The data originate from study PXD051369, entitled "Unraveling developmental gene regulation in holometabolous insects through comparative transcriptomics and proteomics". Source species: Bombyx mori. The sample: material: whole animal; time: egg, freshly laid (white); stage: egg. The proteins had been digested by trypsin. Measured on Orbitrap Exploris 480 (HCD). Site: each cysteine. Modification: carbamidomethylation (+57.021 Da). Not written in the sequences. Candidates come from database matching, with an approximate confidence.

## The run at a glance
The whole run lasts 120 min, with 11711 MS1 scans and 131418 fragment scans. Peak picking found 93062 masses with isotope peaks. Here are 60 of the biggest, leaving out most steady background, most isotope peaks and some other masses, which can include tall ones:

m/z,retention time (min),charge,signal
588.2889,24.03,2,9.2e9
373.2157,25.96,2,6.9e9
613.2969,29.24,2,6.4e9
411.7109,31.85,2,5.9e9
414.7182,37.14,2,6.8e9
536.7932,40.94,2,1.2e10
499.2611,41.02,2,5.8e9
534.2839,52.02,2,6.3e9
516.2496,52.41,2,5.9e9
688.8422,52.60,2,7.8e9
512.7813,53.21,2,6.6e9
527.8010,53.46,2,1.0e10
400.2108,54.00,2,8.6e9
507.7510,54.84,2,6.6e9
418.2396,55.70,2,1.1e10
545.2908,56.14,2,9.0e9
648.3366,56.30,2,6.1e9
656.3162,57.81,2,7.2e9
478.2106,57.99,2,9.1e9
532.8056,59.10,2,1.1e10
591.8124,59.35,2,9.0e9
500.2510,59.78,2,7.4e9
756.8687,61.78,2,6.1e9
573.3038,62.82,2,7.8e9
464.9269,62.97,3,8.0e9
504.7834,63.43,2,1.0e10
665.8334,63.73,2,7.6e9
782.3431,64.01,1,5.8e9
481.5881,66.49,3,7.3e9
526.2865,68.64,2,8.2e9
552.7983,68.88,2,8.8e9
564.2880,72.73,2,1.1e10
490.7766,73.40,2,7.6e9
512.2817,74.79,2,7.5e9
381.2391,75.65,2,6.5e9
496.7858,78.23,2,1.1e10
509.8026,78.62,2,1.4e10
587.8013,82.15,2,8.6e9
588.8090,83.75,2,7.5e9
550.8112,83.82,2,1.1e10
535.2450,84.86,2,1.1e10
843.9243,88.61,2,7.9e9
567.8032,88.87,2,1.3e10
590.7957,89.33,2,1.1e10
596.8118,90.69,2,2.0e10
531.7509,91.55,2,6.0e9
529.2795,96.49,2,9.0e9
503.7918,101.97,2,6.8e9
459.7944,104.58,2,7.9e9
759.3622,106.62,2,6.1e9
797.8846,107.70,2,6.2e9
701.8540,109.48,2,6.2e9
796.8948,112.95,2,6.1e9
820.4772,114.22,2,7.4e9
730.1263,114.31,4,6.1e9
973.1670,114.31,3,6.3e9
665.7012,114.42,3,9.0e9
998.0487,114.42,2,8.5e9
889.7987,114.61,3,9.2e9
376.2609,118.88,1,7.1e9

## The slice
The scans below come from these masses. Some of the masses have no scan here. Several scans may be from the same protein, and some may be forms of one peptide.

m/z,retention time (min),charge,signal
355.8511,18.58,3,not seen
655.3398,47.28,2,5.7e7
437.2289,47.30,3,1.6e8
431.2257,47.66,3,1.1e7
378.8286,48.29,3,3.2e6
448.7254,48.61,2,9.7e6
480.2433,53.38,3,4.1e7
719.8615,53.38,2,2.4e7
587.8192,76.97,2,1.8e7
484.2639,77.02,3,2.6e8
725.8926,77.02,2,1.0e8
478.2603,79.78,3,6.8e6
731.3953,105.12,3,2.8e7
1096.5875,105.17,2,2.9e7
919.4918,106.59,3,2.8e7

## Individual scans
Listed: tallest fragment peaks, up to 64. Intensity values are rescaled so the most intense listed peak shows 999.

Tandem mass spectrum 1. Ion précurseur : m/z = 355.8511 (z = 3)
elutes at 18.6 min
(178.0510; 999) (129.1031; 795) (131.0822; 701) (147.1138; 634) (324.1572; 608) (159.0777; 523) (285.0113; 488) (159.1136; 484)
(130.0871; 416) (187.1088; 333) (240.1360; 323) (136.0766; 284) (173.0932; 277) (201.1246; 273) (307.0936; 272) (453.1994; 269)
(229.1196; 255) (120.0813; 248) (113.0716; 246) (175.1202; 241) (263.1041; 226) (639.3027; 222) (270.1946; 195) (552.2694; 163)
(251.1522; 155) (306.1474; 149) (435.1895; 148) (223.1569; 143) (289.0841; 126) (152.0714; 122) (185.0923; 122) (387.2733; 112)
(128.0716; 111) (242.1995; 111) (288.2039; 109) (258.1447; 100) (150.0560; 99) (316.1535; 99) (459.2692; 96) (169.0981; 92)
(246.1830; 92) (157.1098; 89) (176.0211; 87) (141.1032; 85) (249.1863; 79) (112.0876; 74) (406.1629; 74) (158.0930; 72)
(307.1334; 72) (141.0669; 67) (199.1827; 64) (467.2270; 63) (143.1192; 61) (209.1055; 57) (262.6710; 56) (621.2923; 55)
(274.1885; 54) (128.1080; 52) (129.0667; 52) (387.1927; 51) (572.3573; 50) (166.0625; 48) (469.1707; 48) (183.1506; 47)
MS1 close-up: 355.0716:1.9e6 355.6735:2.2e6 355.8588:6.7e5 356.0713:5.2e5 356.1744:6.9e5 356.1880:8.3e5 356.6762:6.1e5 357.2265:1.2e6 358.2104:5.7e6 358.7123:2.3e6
Sequence: DLERYDVR (prob. 45%)
From: PHD and RING finger domain-containing protein 1 (A0A8R2M6Z0), if the peptide is right
Ion assignments:
(178.0510; 999) [?] (129.1031; 795) [?] (131.0822; 701) [?] (147.1138; 634) [?] (324.1572; 608) [?] (159.0777; 523) [?] (285.0113; 488) [?] (159.1136; 484) [?]
(130.0871; 416) [?] (187.1088; 333) [?] (240.1360; 323) [?] (136.0766; 284) [imm(Y)] (173.0932; 277) [?] (201.1246; 273) [a2] (307.0936; 272) [?] (453.1994; 269) [?]
(229.1196; 255) [b2] (120.0813; 248) [?] (113.0716; 246) [?] (175.1202; 241) [y1] (263.1041; 226) [?] (639.3027; 222) [?] (270.1946; 195) [?] (552.2694; 163) [y4]
(251.1522; 155) [?] (306.1474; 149) [?] (435.1895; 148) [?] (223.1569; 143) [?] (289.0841; 126) [?] (152.0714; 122) [?] (185.0923; 122) [?] (387.2733; 112) [?]
(128.0716; 111) [?] (242.1995; 111) [?] (288.2039; 109) [?] (258.1447; 100) [?] (150.0560; 99) [?] (316.1535; 99) [?] (459.2692; 96) [?] (169.0981; 92) [?]
(246.1830; 92) [?] (157.1098; 89) [y1-H2O] (176.0211; 87) [?] (141.1032; 85) [?] (249.1863; 79) [?] (112.0876; 74) [imm(R-NH3)] (406.1629; 74) [?] (158.0930; 72) [y1-NH3]
(307.1334; 72) [?] (141.0669; 67) [?] (199.1827; 64) [?] (467.2270; 63) [?] (143.1192; 61) [?] (209.1055; 57) [?] (262.6710; 56) [?] (621.2923; 55) [?]
(274.1885; 54) [y2] (128.1080; 52) [?] (129.0667; 52) [?] (387.1927; 51) [?] (572.3573; 50) [?] (166.0625; 48) [?] (469.1707; 48) [?] (183.1506; 47) [?]

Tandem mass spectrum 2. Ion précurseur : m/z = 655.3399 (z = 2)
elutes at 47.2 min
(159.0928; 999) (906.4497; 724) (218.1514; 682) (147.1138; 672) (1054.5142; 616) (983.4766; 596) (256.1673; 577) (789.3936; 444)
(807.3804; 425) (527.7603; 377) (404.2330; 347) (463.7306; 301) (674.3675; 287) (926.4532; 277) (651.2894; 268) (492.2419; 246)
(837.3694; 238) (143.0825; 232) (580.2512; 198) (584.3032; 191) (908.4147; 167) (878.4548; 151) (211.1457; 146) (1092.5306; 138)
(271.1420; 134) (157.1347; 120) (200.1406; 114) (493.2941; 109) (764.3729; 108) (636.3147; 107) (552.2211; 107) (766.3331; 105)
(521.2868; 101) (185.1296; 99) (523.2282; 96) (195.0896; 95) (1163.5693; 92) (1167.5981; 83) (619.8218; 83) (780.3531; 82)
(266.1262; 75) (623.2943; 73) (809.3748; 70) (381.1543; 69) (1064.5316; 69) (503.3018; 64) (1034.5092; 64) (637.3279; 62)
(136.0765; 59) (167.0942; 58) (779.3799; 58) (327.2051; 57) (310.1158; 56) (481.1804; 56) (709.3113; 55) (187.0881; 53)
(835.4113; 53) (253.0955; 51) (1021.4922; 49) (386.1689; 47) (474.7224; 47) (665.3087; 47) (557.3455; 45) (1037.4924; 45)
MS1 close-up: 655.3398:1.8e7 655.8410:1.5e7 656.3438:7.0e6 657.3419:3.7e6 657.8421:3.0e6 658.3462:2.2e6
Sequence: AAIAGHDGNVWAK (prob. 99%)
From: Profilin (Q68HB4)
Ion assignments:
(159.0928; 999) [imm(W)] (906.4497; 724) [b10] (218.1514; 682) [y2] (147.1138; 672) [y1] (1054.5142; 616) [y10] (983.4766; 596) [y9] (256.1673; 577) [b3] (789.3936; 444) [y7]
(807.3804; 425) [b9] (527.7603; 377) [y10^2] (404.2330; 347) [y3] (463.7306; 301) [y8^2] (674.3675; 287) [y6] (926.4532; 277) [y8] (651.2894; 268) [?] (492.2419; 246) [y9^2]
(837.3694; 238) [?] (143.0825; 232) [b2] (580.2512; 198) [?] (584.3032; 191) [y11^2] (908.4147; 167) [?] (878.4548; 151) [a10] (211.1457; 146) [?] (1092.5306; 138) [b11]
(271.1420; 134) [GNV internal] (157.1347; 120) [AI-CO internal] (200.1406; 114) [y2-H2O] (493.2941; 109) [a6] (764.3729; 108) [?] (636.3147; 107) [b7] (552.2211; 107) [?] (766.3331; 105) [?]
(521.2868; 101) [b6] (185.1296; 99) [AI internal] (523.2282; 96) [?] (195.0896; 95) [GH internal] (1163.5693; 92) [b12] (1167.5981; 83) [y11] (619.8218; 83) [y12^2] (780.3531; 82) [?]
(266.1262; 75) [AGH internal] (623.2943; 73) [?] (809.3748; 70) [?] (381.1543; 69) [AGHD internal] (1064.5316; 69) [a11] (503.3018; 64) [y4] (1034.5092; 64) [?] (637.3279; 62) [?]
(136.0765; 59) [?] (167.0942; 58) [GH-CO internal] (779.3799; 58) [a9] (327.2051; 57) [b4] (310.1158; 56) [GHD internal] (481.1804; 56) [?] (709.3113; 55) [?] (187.0881; 53) [?]
(835.4113; 53) [?] (253.0955; 51) [HD internal] (1021.4922; 49) [?] (386.1689; 47) [DGNV internal] (474.7224; 47) [?] (665.3087; 47) [?] (557.3455; 45) [?] (1037.4924; 45) [y10-NH3]

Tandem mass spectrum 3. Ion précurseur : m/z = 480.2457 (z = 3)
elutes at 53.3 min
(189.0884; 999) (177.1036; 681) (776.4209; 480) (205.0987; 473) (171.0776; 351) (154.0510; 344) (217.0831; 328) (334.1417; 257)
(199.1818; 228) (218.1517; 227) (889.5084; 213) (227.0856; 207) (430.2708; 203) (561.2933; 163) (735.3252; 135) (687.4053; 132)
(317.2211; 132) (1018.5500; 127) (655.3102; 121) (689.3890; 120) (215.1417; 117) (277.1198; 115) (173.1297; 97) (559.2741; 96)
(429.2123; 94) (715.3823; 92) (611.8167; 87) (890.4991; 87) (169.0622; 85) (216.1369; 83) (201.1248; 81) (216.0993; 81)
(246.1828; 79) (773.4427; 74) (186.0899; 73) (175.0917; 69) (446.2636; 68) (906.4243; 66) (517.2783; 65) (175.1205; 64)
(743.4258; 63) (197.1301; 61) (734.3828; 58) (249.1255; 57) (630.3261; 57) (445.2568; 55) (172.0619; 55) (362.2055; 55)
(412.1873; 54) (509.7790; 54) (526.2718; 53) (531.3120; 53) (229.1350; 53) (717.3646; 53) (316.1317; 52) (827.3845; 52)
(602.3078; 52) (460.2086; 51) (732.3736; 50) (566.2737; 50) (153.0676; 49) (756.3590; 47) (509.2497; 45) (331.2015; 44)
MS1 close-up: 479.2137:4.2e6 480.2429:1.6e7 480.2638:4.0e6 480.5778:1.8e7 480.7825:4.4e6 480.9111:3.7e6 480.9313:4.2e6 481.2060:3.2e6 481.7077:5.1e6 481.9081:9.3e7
Sequence: SEGFEISKDEVAK (prob. 90%)
From: Profilin (Q68HB4)
Ion assignments:
(189.0884; 999) [a2] (177.1036; 681) [?] (776.4209; 480) [y7] (205.0987; 473) [?] (171.0776; 351) [?] (154.0510; 344) [?] (217.0831; 328) [b2] (334.1417; 257) [EGF internal]
(199.1818; 228) [?] (218.1517; 227) [y2] (889.5084; 213) [y8] (227.0856; 207) [?] (430.2708; 203) [?] (561.2933; 163) [y5] (735.3252; 135) [?] (687.4053; 132) [?]
(317.2211; 132) [y3] (1018.5500; 127) [y9] (655.3102; 121) [?] (689.3890; 120) [y6] (215.1417; 117) [?] (277.1198; 115) [?] (173.1297; 97) [?] (559.2741; 96) [?]
(429.2123; 94) [?] (715.3823; 92) [?] (611.8167; 87) [?] (890.4991; 87) [?] (169.0622; 85) [?] (216.1369; 83) [?] (201.1248; 81) [y2-NH3] (216.0993; 81) [?]
(246.1828; 79) [?] (773.4427; 74) [?] (186.0899; 73) [?] (175.0917; 69) [?] (446.2636; 68) [y4] (906.4243; 66) [?] (517.2783; 65) [?] (175.1205; 64) [?]
(743.4258; 63) [?] (197.1301; 61) [?] (734.3828; 58) [?] (249.1255; 57) [?] (630.3261; 57) [?] (445.2568; 55) [y8^2] (172.0619; 55) [?] (362.2055; 55) [?]
(412.1873; 54) [?] (509.7790; 54) [y9^2] (526.2718; 53) [?] (531.3120; 53) [?] (229.1350; 53) [?] (717.3646; 53) [?] (316.1317; 52) [EGF-H2O internal] (827.3845; 52) [?]
(602.3078; 52) [?] (460.2086; 51) [SKDE internal] (732.3736; 50) [?] (566.2737; 50) [?] (153.0676; 49) [?] (756.3590; 47) [?] (509.2497; 45) [?] (331.2015; 44) [?]

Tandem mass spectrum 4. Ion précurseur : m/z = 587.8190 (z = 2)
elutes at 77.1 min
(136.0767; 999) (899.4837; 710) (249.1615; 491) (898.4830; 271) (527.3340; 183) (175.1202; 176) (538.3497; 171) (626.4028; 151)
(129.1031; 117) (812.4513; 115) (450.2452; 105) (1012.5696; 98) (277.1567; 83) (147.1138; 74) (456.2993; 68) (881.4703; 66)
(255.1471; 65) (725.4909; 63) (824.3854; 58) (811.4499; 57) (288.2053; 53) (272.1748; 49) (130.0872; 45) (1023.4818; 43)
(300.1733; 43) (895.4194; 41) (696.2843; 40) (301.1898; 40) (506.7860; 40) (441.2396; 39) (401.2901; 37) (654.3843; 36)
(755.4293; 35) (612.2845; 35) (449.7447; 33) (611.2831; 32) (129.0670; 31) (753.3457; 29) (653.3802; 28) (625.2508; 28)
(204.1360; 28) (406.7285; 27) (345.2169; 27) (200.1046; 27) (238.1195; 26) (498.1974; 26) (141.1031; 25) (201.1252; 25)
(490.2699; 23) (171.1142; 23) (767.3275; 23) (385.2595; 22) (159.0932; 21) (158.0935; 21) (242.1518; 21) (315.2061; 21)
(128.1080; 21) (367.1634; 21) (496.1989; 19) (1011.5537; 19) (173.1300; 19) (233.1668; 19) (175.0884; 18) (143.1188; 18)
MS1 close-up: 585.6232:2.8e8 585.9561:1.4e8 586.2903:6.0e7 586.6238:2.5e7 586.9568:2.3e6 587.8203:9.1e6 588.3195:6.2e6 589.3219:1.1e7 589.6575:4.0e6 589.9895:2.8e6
Sequence: YLSGTDHIIR (prob. 99%)
From: Profilin (Q68HB4)
Ion assignments:
(136.0767; 999) [imm(Y)] (899.4837; 710) [?] (249.1615; 491) [a2] (898.4830; 271) [y8] (527.3340; 183) [?] (175.1202; 176) [y1] (538.3497; 171) [y4] (626.4028; 151) [?]
(129.1031; 117) [?] (812.4513; 115) [?] (450.2452; 105) [?] (1012.5696; 98) [?] (277.1567; 83) [b2] (147.1138; 74) [?] (456.2993; 68) [?] (881.4703; 66) [?]
(255.1471; 65) [?] (725.4909; 63) [?] (824.3854; 58) [?] (811.4499; 57) [y7] (288.2053; 53) [y2] (272.1748; 49) [?] (130.0872; 45) [?] (1023.4818; 43) [?]
(300.1733; 43) [?] (895.4194; 41) [?] (696.2843; 40) [?] (301.1898; 40) [?] (506.7860; 40) [?] (441.2396; 39) [?] (401.2901; 37) [y3] (654.3843; 36) [?]
(755.4293; 35) [?] (612.2845; 35) [?] (449.7447; 33) [y8^2] (611.2831; 32) [?] (129.0670; 31) [?] (753.3457; 29) [?] (653.3802; 28) [y5] (625.2508; 28) [?]
(204.1360; 28) [?] (406.7285; 27) [?] (345.2169; 27) [?] (200.1046; 27) [?] (238.1195; 26) [?] (498.1974; 26) [?] (141.1031; 25) [?] (201.1252; 25) [LS internal]
(490.2699; 23) [?] (171.1142; 23) [?] (767.3275; 23) [?] (385.2595; 22) [?] (159.0932; 21) [?] (158.0935; 21) [y1-NH3] (242.1518; 21) [?] (315.2061; 21) [?]
(128.1080; 21) [?] (367.1634; 21) [?] (496.1989; 19) [?] (1011.5537; 19) [?] (173.1300; 19) [LS-CO internal] (233.1668; 19) [?] (175.0884; 18) [?] (143.1188; 18) [?]

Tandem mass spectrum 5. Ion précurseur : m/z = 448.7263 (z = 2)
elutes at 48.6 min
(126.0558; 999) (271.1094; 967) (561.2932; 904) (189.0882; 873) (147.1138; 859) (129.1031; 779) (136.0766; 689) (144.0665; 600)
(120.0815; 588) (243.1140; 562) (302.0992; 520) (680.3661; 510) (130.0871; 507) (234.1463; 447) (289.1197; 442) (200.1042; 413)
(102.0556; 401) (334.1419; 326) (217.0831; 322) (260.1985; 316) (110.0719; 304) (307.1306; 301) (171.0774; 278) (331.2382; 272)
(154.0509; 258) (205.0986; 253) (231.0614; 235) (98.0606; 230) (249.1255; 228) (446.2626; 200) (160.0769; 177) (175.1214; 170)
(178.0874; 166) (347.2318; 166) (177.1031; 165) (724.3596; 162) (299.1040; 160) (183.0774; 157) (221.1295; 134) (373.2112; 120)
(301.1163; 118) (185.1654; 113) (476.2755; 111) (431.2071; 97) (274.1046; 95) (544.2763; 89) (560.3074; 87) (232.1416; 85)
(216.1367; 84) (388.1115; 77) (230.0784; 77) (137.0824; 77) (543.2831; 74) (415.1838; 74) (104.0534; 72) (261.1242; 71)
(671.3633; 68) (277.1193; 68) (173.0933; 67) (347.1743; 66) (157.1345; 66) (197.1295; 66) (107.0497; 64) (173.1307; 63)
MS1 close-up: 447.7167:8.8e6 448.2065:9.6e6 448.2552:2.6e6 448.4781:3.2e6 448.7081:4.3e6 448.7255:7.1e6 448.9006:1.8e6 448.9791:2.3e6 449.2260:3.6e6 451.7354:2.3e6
Against scan 3, this peptide measures about 542.28 Da lighter. The peaks in common include that scan's b2. Moved by the same mass: that scan's y6 to 147.1138 (y1 here), y7 to 234.1463 (y2 here), y8 to 347.2318 (y3 here), y9 to 476.2755 (y4 here).
Sequence: SEGFEISK (prob. 99%)
From: Profilin (Q68HB4)
Ion assignments:
(126.0558; 999) [?] (271.1094; 967) [?] (561.2932; 904) [?] (189.0882; 873) [a2] (147.1138; 859) [y1] (129.1031; 779) [y1-H2O] (136.0766; 689) [?] (144.0665; 600) [?]
(120.0815; 588) [imm(F)] (243.1140; 562) [?] (302.0992; 520) [?] (680.3661; 510) [y6] (130.0871; 507) [y1-NH3] (234.1463; 447) [y2] (289.1197; 442) [?] (200.1042; 413) [?]
(102.0556; 401) [imm(E)] (334.1419; 326) [EGF internal] (217.0831; 322) [b2] (260.1985; 316) [?] (110.0719; 304) [?] (307.1306; 301) [?] (171.0774; 278) [?] (331.2382; 272) [?]
(154.0509; 258) [?] (205.0986; 253) [?] (231.0614; 235) [?] (98.0606; 230) [?] (249.1255; 228) [?] (446.2626; 200) [?] (160.0769; 177) [?] (175.1214; 170) [?]
(178.0874; 166) [?] (347.2318; 166) [y3] (177.1031; 165) [?] (724.3596; 162) [?] (299.1040; 160) [?] (183.0774; 157) [?] (221.1295; 134) [?] (373.2112; 120) [?]
(301.1163; 118) [?] (185.1654; 113) [?] (476.2755; 111) [y4] (431.2071; 97) [?] (274.1046; 95) [b3] (544.2763; 89) [?] (560.3074; 87) [?] (232.1416; 85) [?]
(216.1367; 84) [y2-H2O] (388.1115; 77) [?] (230.0784; 77) [?] (137.0824; 77) [?] (543.2831; 74) [?] (415.1838; 74) [?] (104.0534; 72) [?] (261.1242; 71) [?]
(671.3633; 68) [?] (277.1193; 68) [?] (173.0933; 67) [?] (347.1743; 66) [?] (157.1345; 66) [?] (197.1295; 66) [?] (107.0497; 64) [?] (173.1307; 63) [?]

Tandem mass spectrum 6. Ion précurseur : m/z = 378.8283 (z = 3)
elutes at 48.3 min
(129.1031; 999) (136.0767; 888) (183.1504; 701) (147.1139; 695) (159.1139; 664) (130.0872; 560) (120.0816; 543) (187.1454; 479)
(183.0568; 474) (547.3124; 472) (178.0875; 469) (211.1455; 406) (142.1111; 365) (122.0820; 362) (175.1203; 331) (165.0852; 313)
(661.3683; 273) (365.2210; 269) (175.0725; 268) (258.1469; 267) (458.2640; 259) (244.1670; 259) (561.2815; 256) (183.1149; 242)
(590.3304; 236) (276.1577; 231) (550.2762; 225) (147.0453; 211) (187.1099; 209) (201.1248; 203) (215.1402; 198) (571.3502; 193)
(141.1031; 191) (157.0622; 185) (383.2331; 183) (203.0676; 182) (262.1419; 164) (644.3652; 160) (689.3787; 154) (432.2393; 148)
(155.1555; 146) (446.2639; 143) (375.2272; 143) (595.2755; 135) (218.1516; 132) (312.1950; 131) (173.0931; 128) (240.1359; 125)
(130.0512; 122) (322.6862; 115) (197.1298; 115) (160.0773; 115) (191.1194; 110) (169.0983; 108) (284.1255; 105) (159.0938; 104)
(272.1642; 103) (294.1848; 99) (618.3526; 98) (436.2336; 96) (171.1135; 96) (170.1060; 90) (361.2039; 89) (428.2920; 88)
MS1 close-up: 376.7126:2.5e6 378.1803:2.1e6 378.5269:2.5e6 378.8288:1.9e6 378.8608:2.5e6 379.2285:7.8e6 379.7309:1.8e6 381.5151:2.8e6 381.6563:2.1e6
Sequence: no peptide assigned

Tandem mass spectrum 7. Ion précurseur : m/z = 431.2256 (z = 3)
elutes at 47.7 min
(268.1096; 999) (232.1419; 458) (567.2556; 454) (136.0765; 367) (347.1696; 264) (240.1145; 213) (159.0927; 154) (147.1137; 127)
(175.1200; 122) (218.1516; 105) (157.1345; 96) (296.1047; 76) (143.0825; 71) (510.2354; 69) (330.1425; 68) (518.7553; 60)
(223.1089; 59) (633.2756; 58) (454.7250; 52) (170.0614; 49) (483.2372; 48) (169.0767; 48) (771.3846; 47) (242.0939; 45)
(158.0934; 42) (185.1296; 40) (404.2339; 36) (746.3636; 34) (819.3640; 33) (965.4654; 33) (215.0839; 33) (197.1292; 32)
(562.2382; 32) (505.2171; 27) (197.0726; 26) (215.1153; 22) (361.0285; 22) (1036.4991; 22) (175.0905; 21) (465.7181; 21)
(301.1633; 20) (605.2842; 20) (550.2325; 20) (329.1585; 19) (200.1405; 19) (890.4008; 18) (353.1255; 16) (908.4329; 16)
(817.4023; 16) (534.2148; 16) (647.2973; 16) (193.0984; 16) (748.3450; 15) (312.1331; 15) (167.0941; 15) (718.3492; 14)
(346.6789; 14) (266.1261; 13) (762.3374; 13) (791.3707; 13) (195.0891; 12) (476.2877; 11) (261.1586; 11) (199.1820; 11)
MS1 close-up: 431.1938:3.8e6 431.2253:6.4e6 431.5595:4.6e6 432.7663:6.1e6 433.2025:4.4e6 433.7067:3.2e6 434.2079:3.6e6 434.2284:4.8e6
Compared with scan 2, the neutral mass is about 18.01 Da lighter. The peaks in common include that scan's b2, y1, y2 and y3. Shifted by that mass, divided by the ion's charge: that scan's y7 to 771.3846, y8^2 to 454.7250, y9 to 965.4654, y9^2 to 483.2372, y10 to 1036.4991.
Sequence: AAIAGHD[-18.0106]GNVWAK (prob. 80%)
From: Profilin (Q68HB4), if the peptide is right
Ion assignments:
(268.1096; 999) [?] (232.1419; 458) [?] (567.2556; 454) [?] (136.0765; 367) [?] (347.1696; 264) [?] (240.1145; 213) [?] (159.0927; 154) [imm(W)] (147.1137; 127) [y1]
(175.1200; 122) [?] (218.1516; 105) [y2] (157.1345; 96) [?] (296.1047; 76) [?] (143.0825; 71) [b2] (510.2354; 69) [?] (330.1425; 68) [?] (518.7553; 60) [y10^2]
(223.1089; 59) [?] (633.2756; 58) [?] (454.7250; 52) [y8^2] (170.0614; 49) [?] (483.2372; 48) [y9^2] (169.0767; 48) [?] (771.3846; 47) [y7] (242.0939; 45) [?]
(158.0934; 42) [?] (185.1296; 40) [?] (404.2339; 36) [y3] (746.3636; 34) [?] (819.3640; 33) [?] (965.4654; 33) [y9] (215.0839; 33) [?] (197.1292; 32) [?]
(562.2382; 32) [?] (505.2171; 27) [?] (197.0726; 26) [?] (215.1153; 22) [?] (361.0285; 22) [?] (1036.4991; 22) [y10] (175.0905; 21) [?] (465.7181; 21) [?]
(301.1633; 20) [?] (605.2842; 20) [?] (550.2325; 20) [?] (329.1585; 19) [b8-H2O^2] (200.1405; 19) [y2-H2O] (890.4008; 18) [?] (353.1255; 16) [?] (908.4329; 16) [?]
(817.4023; 16) [?] (534.2148; 16) [?] (647.2973; 16) [?] (193.0984; 16) [?] (748.3450; 15) [?] (312.1331; 15) [?] (167.0941; 15) [?] (718.3492; 14) [?]
(346.6789; 14) [?] (266.1261; 13) [?] (762.3374; 13) [?] (791.3707; 13) [?] (195.0891; 12) [?] (476.2877; 11) [?] (261.1586; 11) [?] (199.1820; 11) [?]

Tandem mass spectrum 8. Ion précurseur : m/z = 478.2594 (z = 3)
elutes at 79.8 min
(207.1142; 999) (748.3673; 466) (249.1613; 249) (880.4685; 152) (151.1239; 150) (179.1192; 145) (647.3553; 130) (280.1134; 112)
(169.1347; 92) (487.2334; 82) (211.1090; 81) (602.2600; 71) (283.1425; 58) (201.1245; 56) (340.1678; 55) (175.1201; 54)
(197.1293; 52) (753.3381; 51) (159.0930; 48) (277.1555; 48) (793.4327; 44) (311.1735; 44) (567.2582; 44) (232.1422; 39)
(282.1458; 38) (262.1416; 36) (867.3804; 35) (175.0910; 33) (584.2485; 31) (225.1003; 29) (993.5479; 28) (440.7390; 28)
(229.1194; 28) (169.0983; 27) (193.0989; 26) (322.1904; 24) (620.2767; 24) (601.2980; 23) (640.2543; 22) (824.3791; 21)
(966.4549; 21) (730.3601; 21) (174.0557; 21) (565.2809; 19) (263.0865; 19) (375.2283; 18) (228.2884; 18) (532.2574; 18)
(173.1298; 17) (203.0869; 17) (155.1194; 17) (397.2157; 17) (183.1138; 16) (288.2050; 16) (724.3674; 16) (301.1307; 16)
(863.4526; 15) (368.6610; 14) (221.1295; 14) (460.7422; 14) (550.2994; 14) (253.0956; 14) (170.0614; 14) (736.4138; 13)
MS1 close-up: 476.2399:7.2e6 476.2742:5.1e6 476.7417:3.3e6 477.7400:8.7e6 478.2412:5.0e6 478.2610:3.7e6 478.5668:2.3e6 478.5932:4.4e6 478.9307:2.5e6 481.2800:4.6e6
Sequence: YIYLSGTD[-18.0106]HIIR (prob. 45%) / YIYLSGT[-18.0106]DHIIR (prob. 30%)
Positional isomers that this scan does not fully resolve.
From: Profilin (Q68HB4), if the peptide is right
Ion assignments (first sequence):
(207.1142; 999) [?] (748.3673; 466) [?] (249.1613; 249) [a2] (880.4685; 152) [y8] (151.1239; 150) [?] (179.1192; 145) [?] (647.3553; 130) [?] (280.1134; 112) [?]
(169.1347; 92) [?] (487.2334; 82) [?] (211.1090; 81) [?] (602.2600; 71) [?] (283.1425; 58) [?] (201.1245; 56) [?] (340.1678; 55) [?] (175.1201; 54) [y1]
(197.1293; 52) [?] (753.3381; 51) [?] (159.0930; 48) [?] (277.1555; 48) [b2] (793.4327; 44) [y7] (311.1735; 44) [?] (567.2582; 44) [?] (232.1422; 39) [?]
(282.1458; 38) [?] (262.1416; 36) [?] (867.3804; 35) [?] (175.0910; 33) [?] (584.2485; 31) [?] (225.1003; 29) [?] (993.5479; 28) [y9] (440.7390; 28) [y8^2]
(229.1194; 28) [?] (169.0983; 27) [?] (193.0989; 26) [?] (322.1904; 24) [?] (620.2767; 24) [?] (601.2980; 23) [?] (640.2543; 22) [?] (824.3791; 21) [?]
(966.4549; 21) [?] (730.3601; 21) [?] (174.0557; 21) [?] (565.2809; 19) [?] (263.0865; 19) [?] (375.2283; 18) [?] (228.2884; 18) [?] (532.2574; 18) [?]
(173.1298; 17) [?] (203.0869; 17) [?] (155.1194; 17) [?] (397.2157; 17) [y7^2] (183.1138; 16) [?] (288.2050; 16) [y2] (724.3674; 16) [?] (301.1307; 16) [?]
(863.4526; 15) [y8-NH3] (368.6610; 14) [?] (221.1295; 14) [?] (460.7422; 14) [?] (550.2994; 14) [?] (253.0956; 14) [?] (170.0614; 14) [?] (736.4138; 13) [y6]

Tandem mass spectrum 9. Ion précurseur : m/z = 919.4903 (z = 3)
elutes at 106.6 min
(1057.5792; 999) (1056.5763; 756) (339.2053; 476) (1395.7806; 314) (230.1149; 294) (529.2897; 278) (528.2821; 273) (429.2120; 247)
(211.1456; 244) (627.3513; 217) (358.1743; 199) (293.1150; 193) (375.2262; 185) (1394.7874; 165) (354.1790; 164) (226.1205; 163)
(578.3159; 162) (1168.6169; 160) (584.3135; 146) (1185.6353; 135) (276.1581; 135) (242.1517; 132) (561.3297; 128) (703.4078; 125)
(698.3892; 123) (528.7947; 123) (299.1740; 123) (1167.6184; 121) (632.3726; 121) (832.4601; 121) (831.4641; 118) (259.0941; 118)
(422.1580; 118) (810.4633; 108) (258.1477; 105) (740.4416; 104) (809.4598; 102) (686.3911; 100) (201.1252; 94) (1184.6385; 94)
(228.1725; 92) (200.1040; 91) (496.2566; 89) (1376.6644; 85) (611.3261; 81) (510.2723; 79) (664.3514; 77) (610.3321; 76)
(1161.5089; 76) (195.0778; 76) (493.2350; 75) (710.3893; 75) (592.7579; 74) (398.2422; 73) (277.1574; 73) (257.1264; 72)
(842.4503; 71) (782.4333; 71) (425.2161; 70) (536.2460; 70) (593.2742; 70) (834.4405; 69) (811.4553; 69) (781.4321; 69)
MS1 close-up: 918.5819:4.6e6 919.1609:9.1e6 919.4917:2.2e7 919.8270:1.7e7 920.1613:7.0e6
Sequence: TQQAVVISLYEEPIQ[+0.9840]PQQAASVVEK (prob. 50%) / TQQAVVISLYEEPIQPQQAASVVEK selected as M+1 (prob. 40%)
Either deamidation, or the instrument picked a heavier isotope.
From: Profilin (Q68HB4)
Ion assignments (first sequence):
(1057.5792; 999) [y10 13C] (1056.5763; 756) [y10] (339.2053; 476) [?] (1395.7806; 314) [?] (230.1149; 294) [b2] (529.2897; 278) [?] (528.2821; 273) [b5] (429.2120; 247) [b4]
(211.1456; 244) [?] (627.3513; 217) [b6] (358.1743; 199) [b3] (293.1150; 193) [?] (375.2262; 185) [y3] (1394.7874; 165) [?] (354.1790; 164) [PQQ internal] (226.1205; 163) [?]
(578.3159; 162) [?] (1168.6169; 160) [y11-H2O 13C] (584.3135; 146) [y11-H2O^2] (1185.6353; 135) [y11] (276.1581; 135) [y2] (242.1517; 132) [?] (561.3297; 128) [y5] (703.4078; 125) [y7]
(698.3892; 123) [y13^2] (528.7947; 123) [y10^2] (299.1740; 123) [QAV internal] (1167.6184; 121) [y11-H2O] (632.3726; 121) [y6] (832.4601; 121) [y8 13C] (831.4641; 118) [y8] (259.0941; 118) [?]
(422.1580; 118) [YEE internal] (810.4633; 108) [?] (258.1477; 105) [y2-H2O] (740.4416; 104) [b7] (809.4598; 102) [b8-H2O] (686.3911; 100) [?] (201.1252; 94) [?] (1184.6385; 94) [?]
(228.1725; 92) [?] (200.1040; 91) [?] (496.2566; 89) [PQQAA internal] (1376.6644; 85) [?] (611.3261; 81) [?] (510.2723; 79) [b5-H2O] (664.3514; 77) [?] (610.3321; 76) [b6-NH3]
(1161.5089; 76) [?] (195.0778; 76) [?] (493.2350; 75) [SLYE internal] (710.3893; 75) [?] (592.7579; 74) [?] (398.2422; 73) [QAVV internal] (277.1574; 73) [?] (257.1264; 72) [?]
(842.4503; 71) [?] (782.4333; 71) [?] (425.2161; 70) [PQQA internal] (536.2460; 70) [?] (593.2742; 70) [?] (834.4405; 69) [?] (811.4553; 69) [?] (781.4321; 69) [?]

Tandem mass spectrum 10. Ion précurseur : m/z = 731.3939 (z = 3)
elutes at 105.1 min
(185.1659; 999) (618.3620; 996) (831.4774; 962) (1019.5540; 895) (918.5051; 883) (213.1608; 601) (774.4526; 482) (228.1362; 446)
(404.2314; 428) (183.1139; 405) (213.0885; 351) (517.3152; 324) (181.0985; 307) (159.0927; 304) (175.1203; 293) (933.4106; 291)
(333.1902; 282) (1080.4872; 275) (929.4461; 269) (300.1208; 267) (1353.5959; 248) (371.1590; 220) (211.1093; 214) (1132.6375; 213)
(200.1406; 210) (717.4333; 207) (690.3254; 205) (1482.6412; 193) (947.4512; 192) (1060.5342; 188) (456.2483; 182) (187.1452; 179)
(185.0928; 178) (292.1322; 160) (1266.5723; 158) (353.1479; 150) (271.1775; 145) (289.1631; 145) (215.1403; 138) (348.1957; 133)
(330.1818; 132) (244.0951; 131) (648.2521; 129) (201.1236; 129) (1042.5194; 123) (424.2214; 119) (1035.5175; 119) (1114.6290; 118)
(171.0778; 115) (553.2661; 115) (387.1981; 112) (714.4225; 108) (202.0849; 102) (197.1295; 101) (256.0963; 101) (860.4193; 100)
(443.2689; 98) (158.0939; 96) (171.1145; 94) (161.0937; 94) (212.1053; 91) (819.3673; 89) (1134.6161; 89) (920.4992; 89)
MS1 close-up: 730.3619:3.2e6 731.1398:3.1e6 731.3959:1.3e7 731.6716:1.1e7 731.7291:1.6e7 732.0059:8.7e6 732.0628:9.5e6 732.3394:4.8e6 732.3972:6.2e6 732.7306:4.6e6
Sequence: IVAGFENESLLTSGGVTIAGTR (prob. 99%)
From: Profilin (Q68HB4)
Ion assignments:
(185.1659; 999) [a2] (618.3620; 996) [y6] (831.4774; 962) [y9] (1019.5540; 895) [y11] (918.5051; 883) [y10] (213.1608; 601) [b2] (774.4526; 482) [y8] (228.1362; 446) [?]
(404.2314; 428) [y4] (183.1139; 405) [SL-H2O internal] (213.0885; 351) [?] (517.3152; 324) [y5] (181.0985; 307) [?] (159.0927; 304) [?] (175.1203; 293) [y1] (933.4106; 291) [?]
(333.1902; 282) [y3] (1080.4872; 275) [?] (929.4461; 269) [b9-H2O] (300.1208; 267) [?] (1353.5959; 248) [?] (371.1590; 220) [?] (211.1093; 214) [?] (1132.6375; 213) [y12]
(200.1406; 210) [?] (717.4333; 207) [y7] (690.3254; 205) [?] (1482.6412; 193) [?] (947.4512; 192) [b9] (1060.5342; 188) [b10] (456.2483; 182) [?] (187.1452; 179) [LT-CO internal]
(185.0928; 178) [?] (292.1322; 160) [?] (1266.5723; 158) [?] (353.1479; 150) [?] (271.1775; 145) [?] (289.1631; 145) [?] (215.1403; 138) [LT internal] (348.1957; 133) [?]
(330.1818; 132) [?] (244.0951; 131) [EN internal] (648.2521; 129) [?] (201.1236; 129) [SL internal] (1042.5194; 123) [b10-H2O] (424.2214; 119) [?] (1035.5175; 119) [?] (1114.6290; 118) [y12-H2O]
(171.0778; 115) [?] (553.2661; 115) [?] (387.1981; 112) [y4-NH3] (714.4225; 108) [?] (202.0849; 102) [SGG internal] (197.1295; 101) [LT-H2O internal] (256.0963; 101) [?] (860.4193; 100) [b8]
(443.2689; 98) [?] (158.0939; 96) [y1-NH3] (171.1145; 94) [VA internal] (161.0937; 94) [?] (212.1053; 91) [?] (819.3673; 89) [?] (1134.6161; 89) [?] (920.4992; 89) [?]
Further peaks fit a co-eluting peptide: INPDSALESWFNEHENYK (3+, m/z 731.67): 228.1362 (b2) | 424.2214 (y3) | 553.2661 (y4) | 690.3254 (y5) | 819.3673 (y6) | 933.4106 (y7) | 1080.4872 (y8) | 1353.5959 (y10) | 1482.6412 (y11)

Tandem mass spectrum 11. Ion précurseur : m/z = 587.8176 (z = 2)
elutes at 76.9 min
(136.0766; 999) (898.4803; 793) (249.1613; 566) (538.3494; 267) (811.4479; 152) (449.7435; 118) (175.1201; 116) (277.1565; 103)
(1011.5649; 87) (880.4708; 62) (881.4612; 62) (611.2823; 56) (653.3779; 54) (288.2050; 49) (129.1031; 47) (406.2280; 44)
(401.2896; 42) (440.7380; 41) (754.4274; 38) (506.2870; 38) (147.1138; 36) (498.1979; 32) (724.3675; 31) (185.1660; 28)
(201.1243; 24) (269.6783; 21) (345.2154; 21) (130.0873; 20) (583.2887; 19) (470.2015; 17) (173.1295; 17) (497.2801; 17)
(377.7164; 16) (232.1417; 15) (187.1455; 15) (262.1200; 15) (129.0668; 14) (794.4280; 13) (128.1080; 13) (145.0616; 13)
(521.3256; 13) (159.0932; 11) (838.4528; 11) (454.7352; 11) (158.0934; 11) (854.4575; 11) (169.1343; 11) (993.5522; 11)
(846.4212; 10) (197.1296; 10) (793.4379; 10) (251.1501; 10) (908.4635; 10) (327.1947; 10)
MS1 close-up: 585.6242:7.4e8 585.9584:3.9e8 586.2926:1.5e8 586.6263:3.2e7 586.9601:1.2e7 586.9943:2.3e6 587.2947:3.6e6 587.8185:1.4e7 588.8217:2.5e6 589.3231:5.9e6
The same precursor as scan 4 and at about the same time. Recurring here: that scan's y1, y2, y3, y4, y5, y7, y8 and y8^2.
Sequence: YLSGTDHIIR (prob. 99%)
From: Profilin (Q68HB4)
Ion assignments:
(136.0766; 999) [imm(Y)] (898.4803; 793) [y8] (249.1613; 566) [a2] (538.3494; 267) [y4] (811.4479; 152) [y7] (449.7435; 118) [y8^2] (175.1201; 116) [y1] (277.1565; 103) [b2]
(1011.5649; 87) [y9] (880.4708; 62) [y8-H2O] (881.4612; 62) [y8-NH3] (611.2823; 56) [?] (653.3779; 54) [y5] (288.2050; 49) [y2] (129.1031; 47) [?] (406.2280; 44) [y7^2]
(401.2896; 42) [y3] (440.7380; 41) [y8-H2O^2] (754.4274; 38) [y6] (506.2870; 38) [y9^2] (147.1138; 36) [?] (498.1979; 32) [?] (724.3675; 31) [?] (185.1660; 28) [?]
(201.1243; 24) [LS internal] (269.6783; 21) [?] (345.2154; 21) [?] (130.0873; 20) [?] (583.2887; 19) [?] (470.2015; 17) [?] (173.1295; 17) [LS-CO internal] (497.2801; 17) [y9-H2O^2]
(377.7164; 16) [y6^2] (232.1417; 15) [?] (187.1455; 15) [?] (262.1200; 15) [?] (129.0668; 14) [?] (794.4280; 13) [y7-NH3] (128.1080; 13) [?] (145.0616; 13) [SG internal]
(521.3256; 13) [y4-NH3] (159.0932; 11) [?] (838.4528; 11) [?] (454.7352; 11) [?] (158.0934; 11) [y1-NH3] (854.4575; 11) [?] (169.1343; 11) [?] (993.5522; 11) [y9-H2O]
(846.4212; 10) [?] (197.1296; 10) [?] (793.4379; 10) [y7-H2O] (251.1501; 10) [HI internal] (908.4635; 10) [?] (327.1947; 10) [y5^2]

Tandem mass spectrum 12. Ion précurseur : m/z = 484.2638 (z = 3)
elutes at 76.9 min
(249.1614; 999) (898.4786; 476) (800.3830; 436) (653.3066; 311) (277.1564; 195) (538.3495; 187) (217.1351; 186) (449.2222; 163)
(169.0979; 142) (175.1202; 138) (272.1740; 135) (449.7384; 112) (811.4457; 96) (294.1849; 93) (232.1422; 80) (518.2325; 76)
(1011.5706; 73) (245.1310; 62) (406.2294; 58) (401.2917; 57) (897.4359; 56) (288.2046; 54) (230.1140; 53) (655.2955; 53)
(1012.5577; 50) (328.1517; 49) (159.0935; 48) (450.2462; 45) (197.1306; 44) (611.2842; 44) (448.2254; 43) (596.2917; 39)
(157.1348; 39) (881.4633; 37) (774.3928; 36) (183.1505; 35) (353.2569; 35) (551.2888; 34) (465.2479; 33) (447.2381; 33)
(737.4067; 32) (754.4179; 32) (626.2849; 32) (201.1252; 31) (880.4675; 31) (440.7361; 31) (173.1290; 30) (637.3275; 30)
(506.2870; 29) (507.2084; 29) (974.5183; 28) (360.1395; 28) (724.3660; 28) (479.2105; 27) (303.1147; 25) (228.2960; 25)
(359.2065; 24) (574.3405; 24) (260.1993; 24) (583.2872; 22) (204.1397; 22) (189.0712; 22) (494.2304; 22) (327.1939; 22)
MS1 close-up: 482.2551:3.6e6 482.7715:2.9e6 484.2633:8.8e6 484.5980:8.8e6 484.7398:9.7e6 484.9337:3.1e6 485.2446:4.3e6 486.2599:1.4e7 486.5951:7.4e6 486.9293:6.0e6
Against scan 4, the neutral mass is about 276.15 Da heavier. Shared peaks include scan 4's b2, y1, y2, y3, y4, y7, y8 and y8^2.
Sequence: YIYLSGTDHIIR (prob. 99%)
From: Profilin (Q68HB4)
Ion assignments:
(249.1614; 999) [a2] (898.4786; 476) [y8] (800.3830; 436) [?] (653.3066; 311) [?] (277.1564; 195) [b2] (538.3495; 187) [y4] (217.1351; 186) [?] (449.2222; 163) [?]
(169.0979; 142) [?] (175.1202; 138) [y1] (272.1740; 135) [?] (449.7384; 112) [y8^2] (811.4457; 96) [y7] (294.1849; 93) [?] (232.1422; 80) [?] (518.2325; 76) [?]
(1011.5706; 73) [y9] (245.1310; 62) [?] (406.2294; 58) [y7^2] (401.2917; 57) [y3] (897.4359; 56) [?] (288.2046; 54) [y2] (230.1140; 53) [?] (655.2955; 53) [?]
(1012.5577; 50) [?] (328.1517; 49) [?] (159.0935; 48) [?] (450.2462; 45) [?] (197.1306; 44) [?] (611.2842; 44) [?] (448.2254; 43) [?] (596.2917; 39) [?]
(157.1348; 39) [?] (881.4633; 37) [y8-NH3] (774.3928; 36) [?] (183.1505; 35) [?] (353.2569; 35) [?] (551.2888; 34) [?] (465.2479; 33) [?] (447.2381; 33) [?]
(737.4067; 32) [y6-NH3] (754.4179; 32) [y6] (626.2849; 32) [?] (201.1252; 31) [LS internal] (880.4675; 31) [y8-H2O] (440.7361; 31) [y8-H2O^2] (173.1290; 30) [LS-CO internal] (637.3275; 30) [?]
(506.2870; 29) [y9^2] (507.2084; 29) [?] (974.5183; 28) [?] (360.1395; 28) [?] (724.3660; 28) [?] (479.2105; 27) [?] (303.1147; 25) [?] (228.2960; 25) [?]
(359.2065; 24) [?] (574.3405; 24) [?] (260.1993; 24) [?] (583.2872; 22) [?] (204.1397; 22) [?] (189.0712; 22) [?] (494.2304; 22) [?] (327.1939; 22) [y5^2]

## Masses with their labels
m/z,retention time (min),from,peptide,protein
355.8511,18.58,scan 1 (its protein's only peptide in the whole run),DLERYDVR (only a guess),"PHD and RING finger domain-containing protein 1 (A0A8R2M6Z0), if the peptide is right (rests on one peptide)"
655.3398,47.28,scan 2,AAIAGHDGNVWAK,Profilin (Q68HB4)
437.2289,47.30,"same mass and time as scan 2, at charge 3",AAIAGHDGNVWAK,Profilin (Q68HB4)
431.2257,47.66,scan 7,AAIAGHD[-18.0106]GNVWAK (uncertain),"Profilin (Q68HB4), if the peptide is right"
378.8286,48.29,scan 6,unknown,-
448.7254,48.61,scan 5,SEGFEISK,Profilin (Q68HB4)
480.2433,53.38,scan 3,SEGFEISKDEVAK,Profilin (Q68HB4)
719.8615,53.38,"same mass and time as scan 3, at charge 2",SEGFEISKDEVAK,Profilin (Q68HB4)
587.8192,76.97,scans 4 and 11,YLSGTDHIIR,Profilin (Q68HB4)
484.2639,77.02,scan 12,YIYLSGTDHIIR,Profilin (Q68HB4)
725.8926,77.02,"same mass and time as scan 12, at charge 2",YIYLSGTDHIIR,Profilin (Q68HB4)
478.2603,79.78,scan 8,YIYLSGTD[-18.0106]HIIR (only a guess),"Profilin (Q68HB4), if the peptide is right"
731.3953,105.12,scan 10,IVAGFENESLLTSGGVTIAGTR,Profilin (Q68HB4)
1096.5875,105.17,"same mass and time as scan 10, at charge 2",IVAGFENESLLTSGGVTIAGTR,Profilin (Q68HB4)
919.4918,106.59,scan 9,TQQAVVISLYEEPIQ[+0.9840]PQQAASVVEK (uncertain),Profilin (Q68HB4)

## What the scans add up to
- Scans 2, 3, 4, 5, 9, 10, 11 and 12: 7 peptides of Profilin (Q68HB4). These scans cover residues 20-79 and 92-116 of its 126 residues. Scans 7 and 8 may belong here too.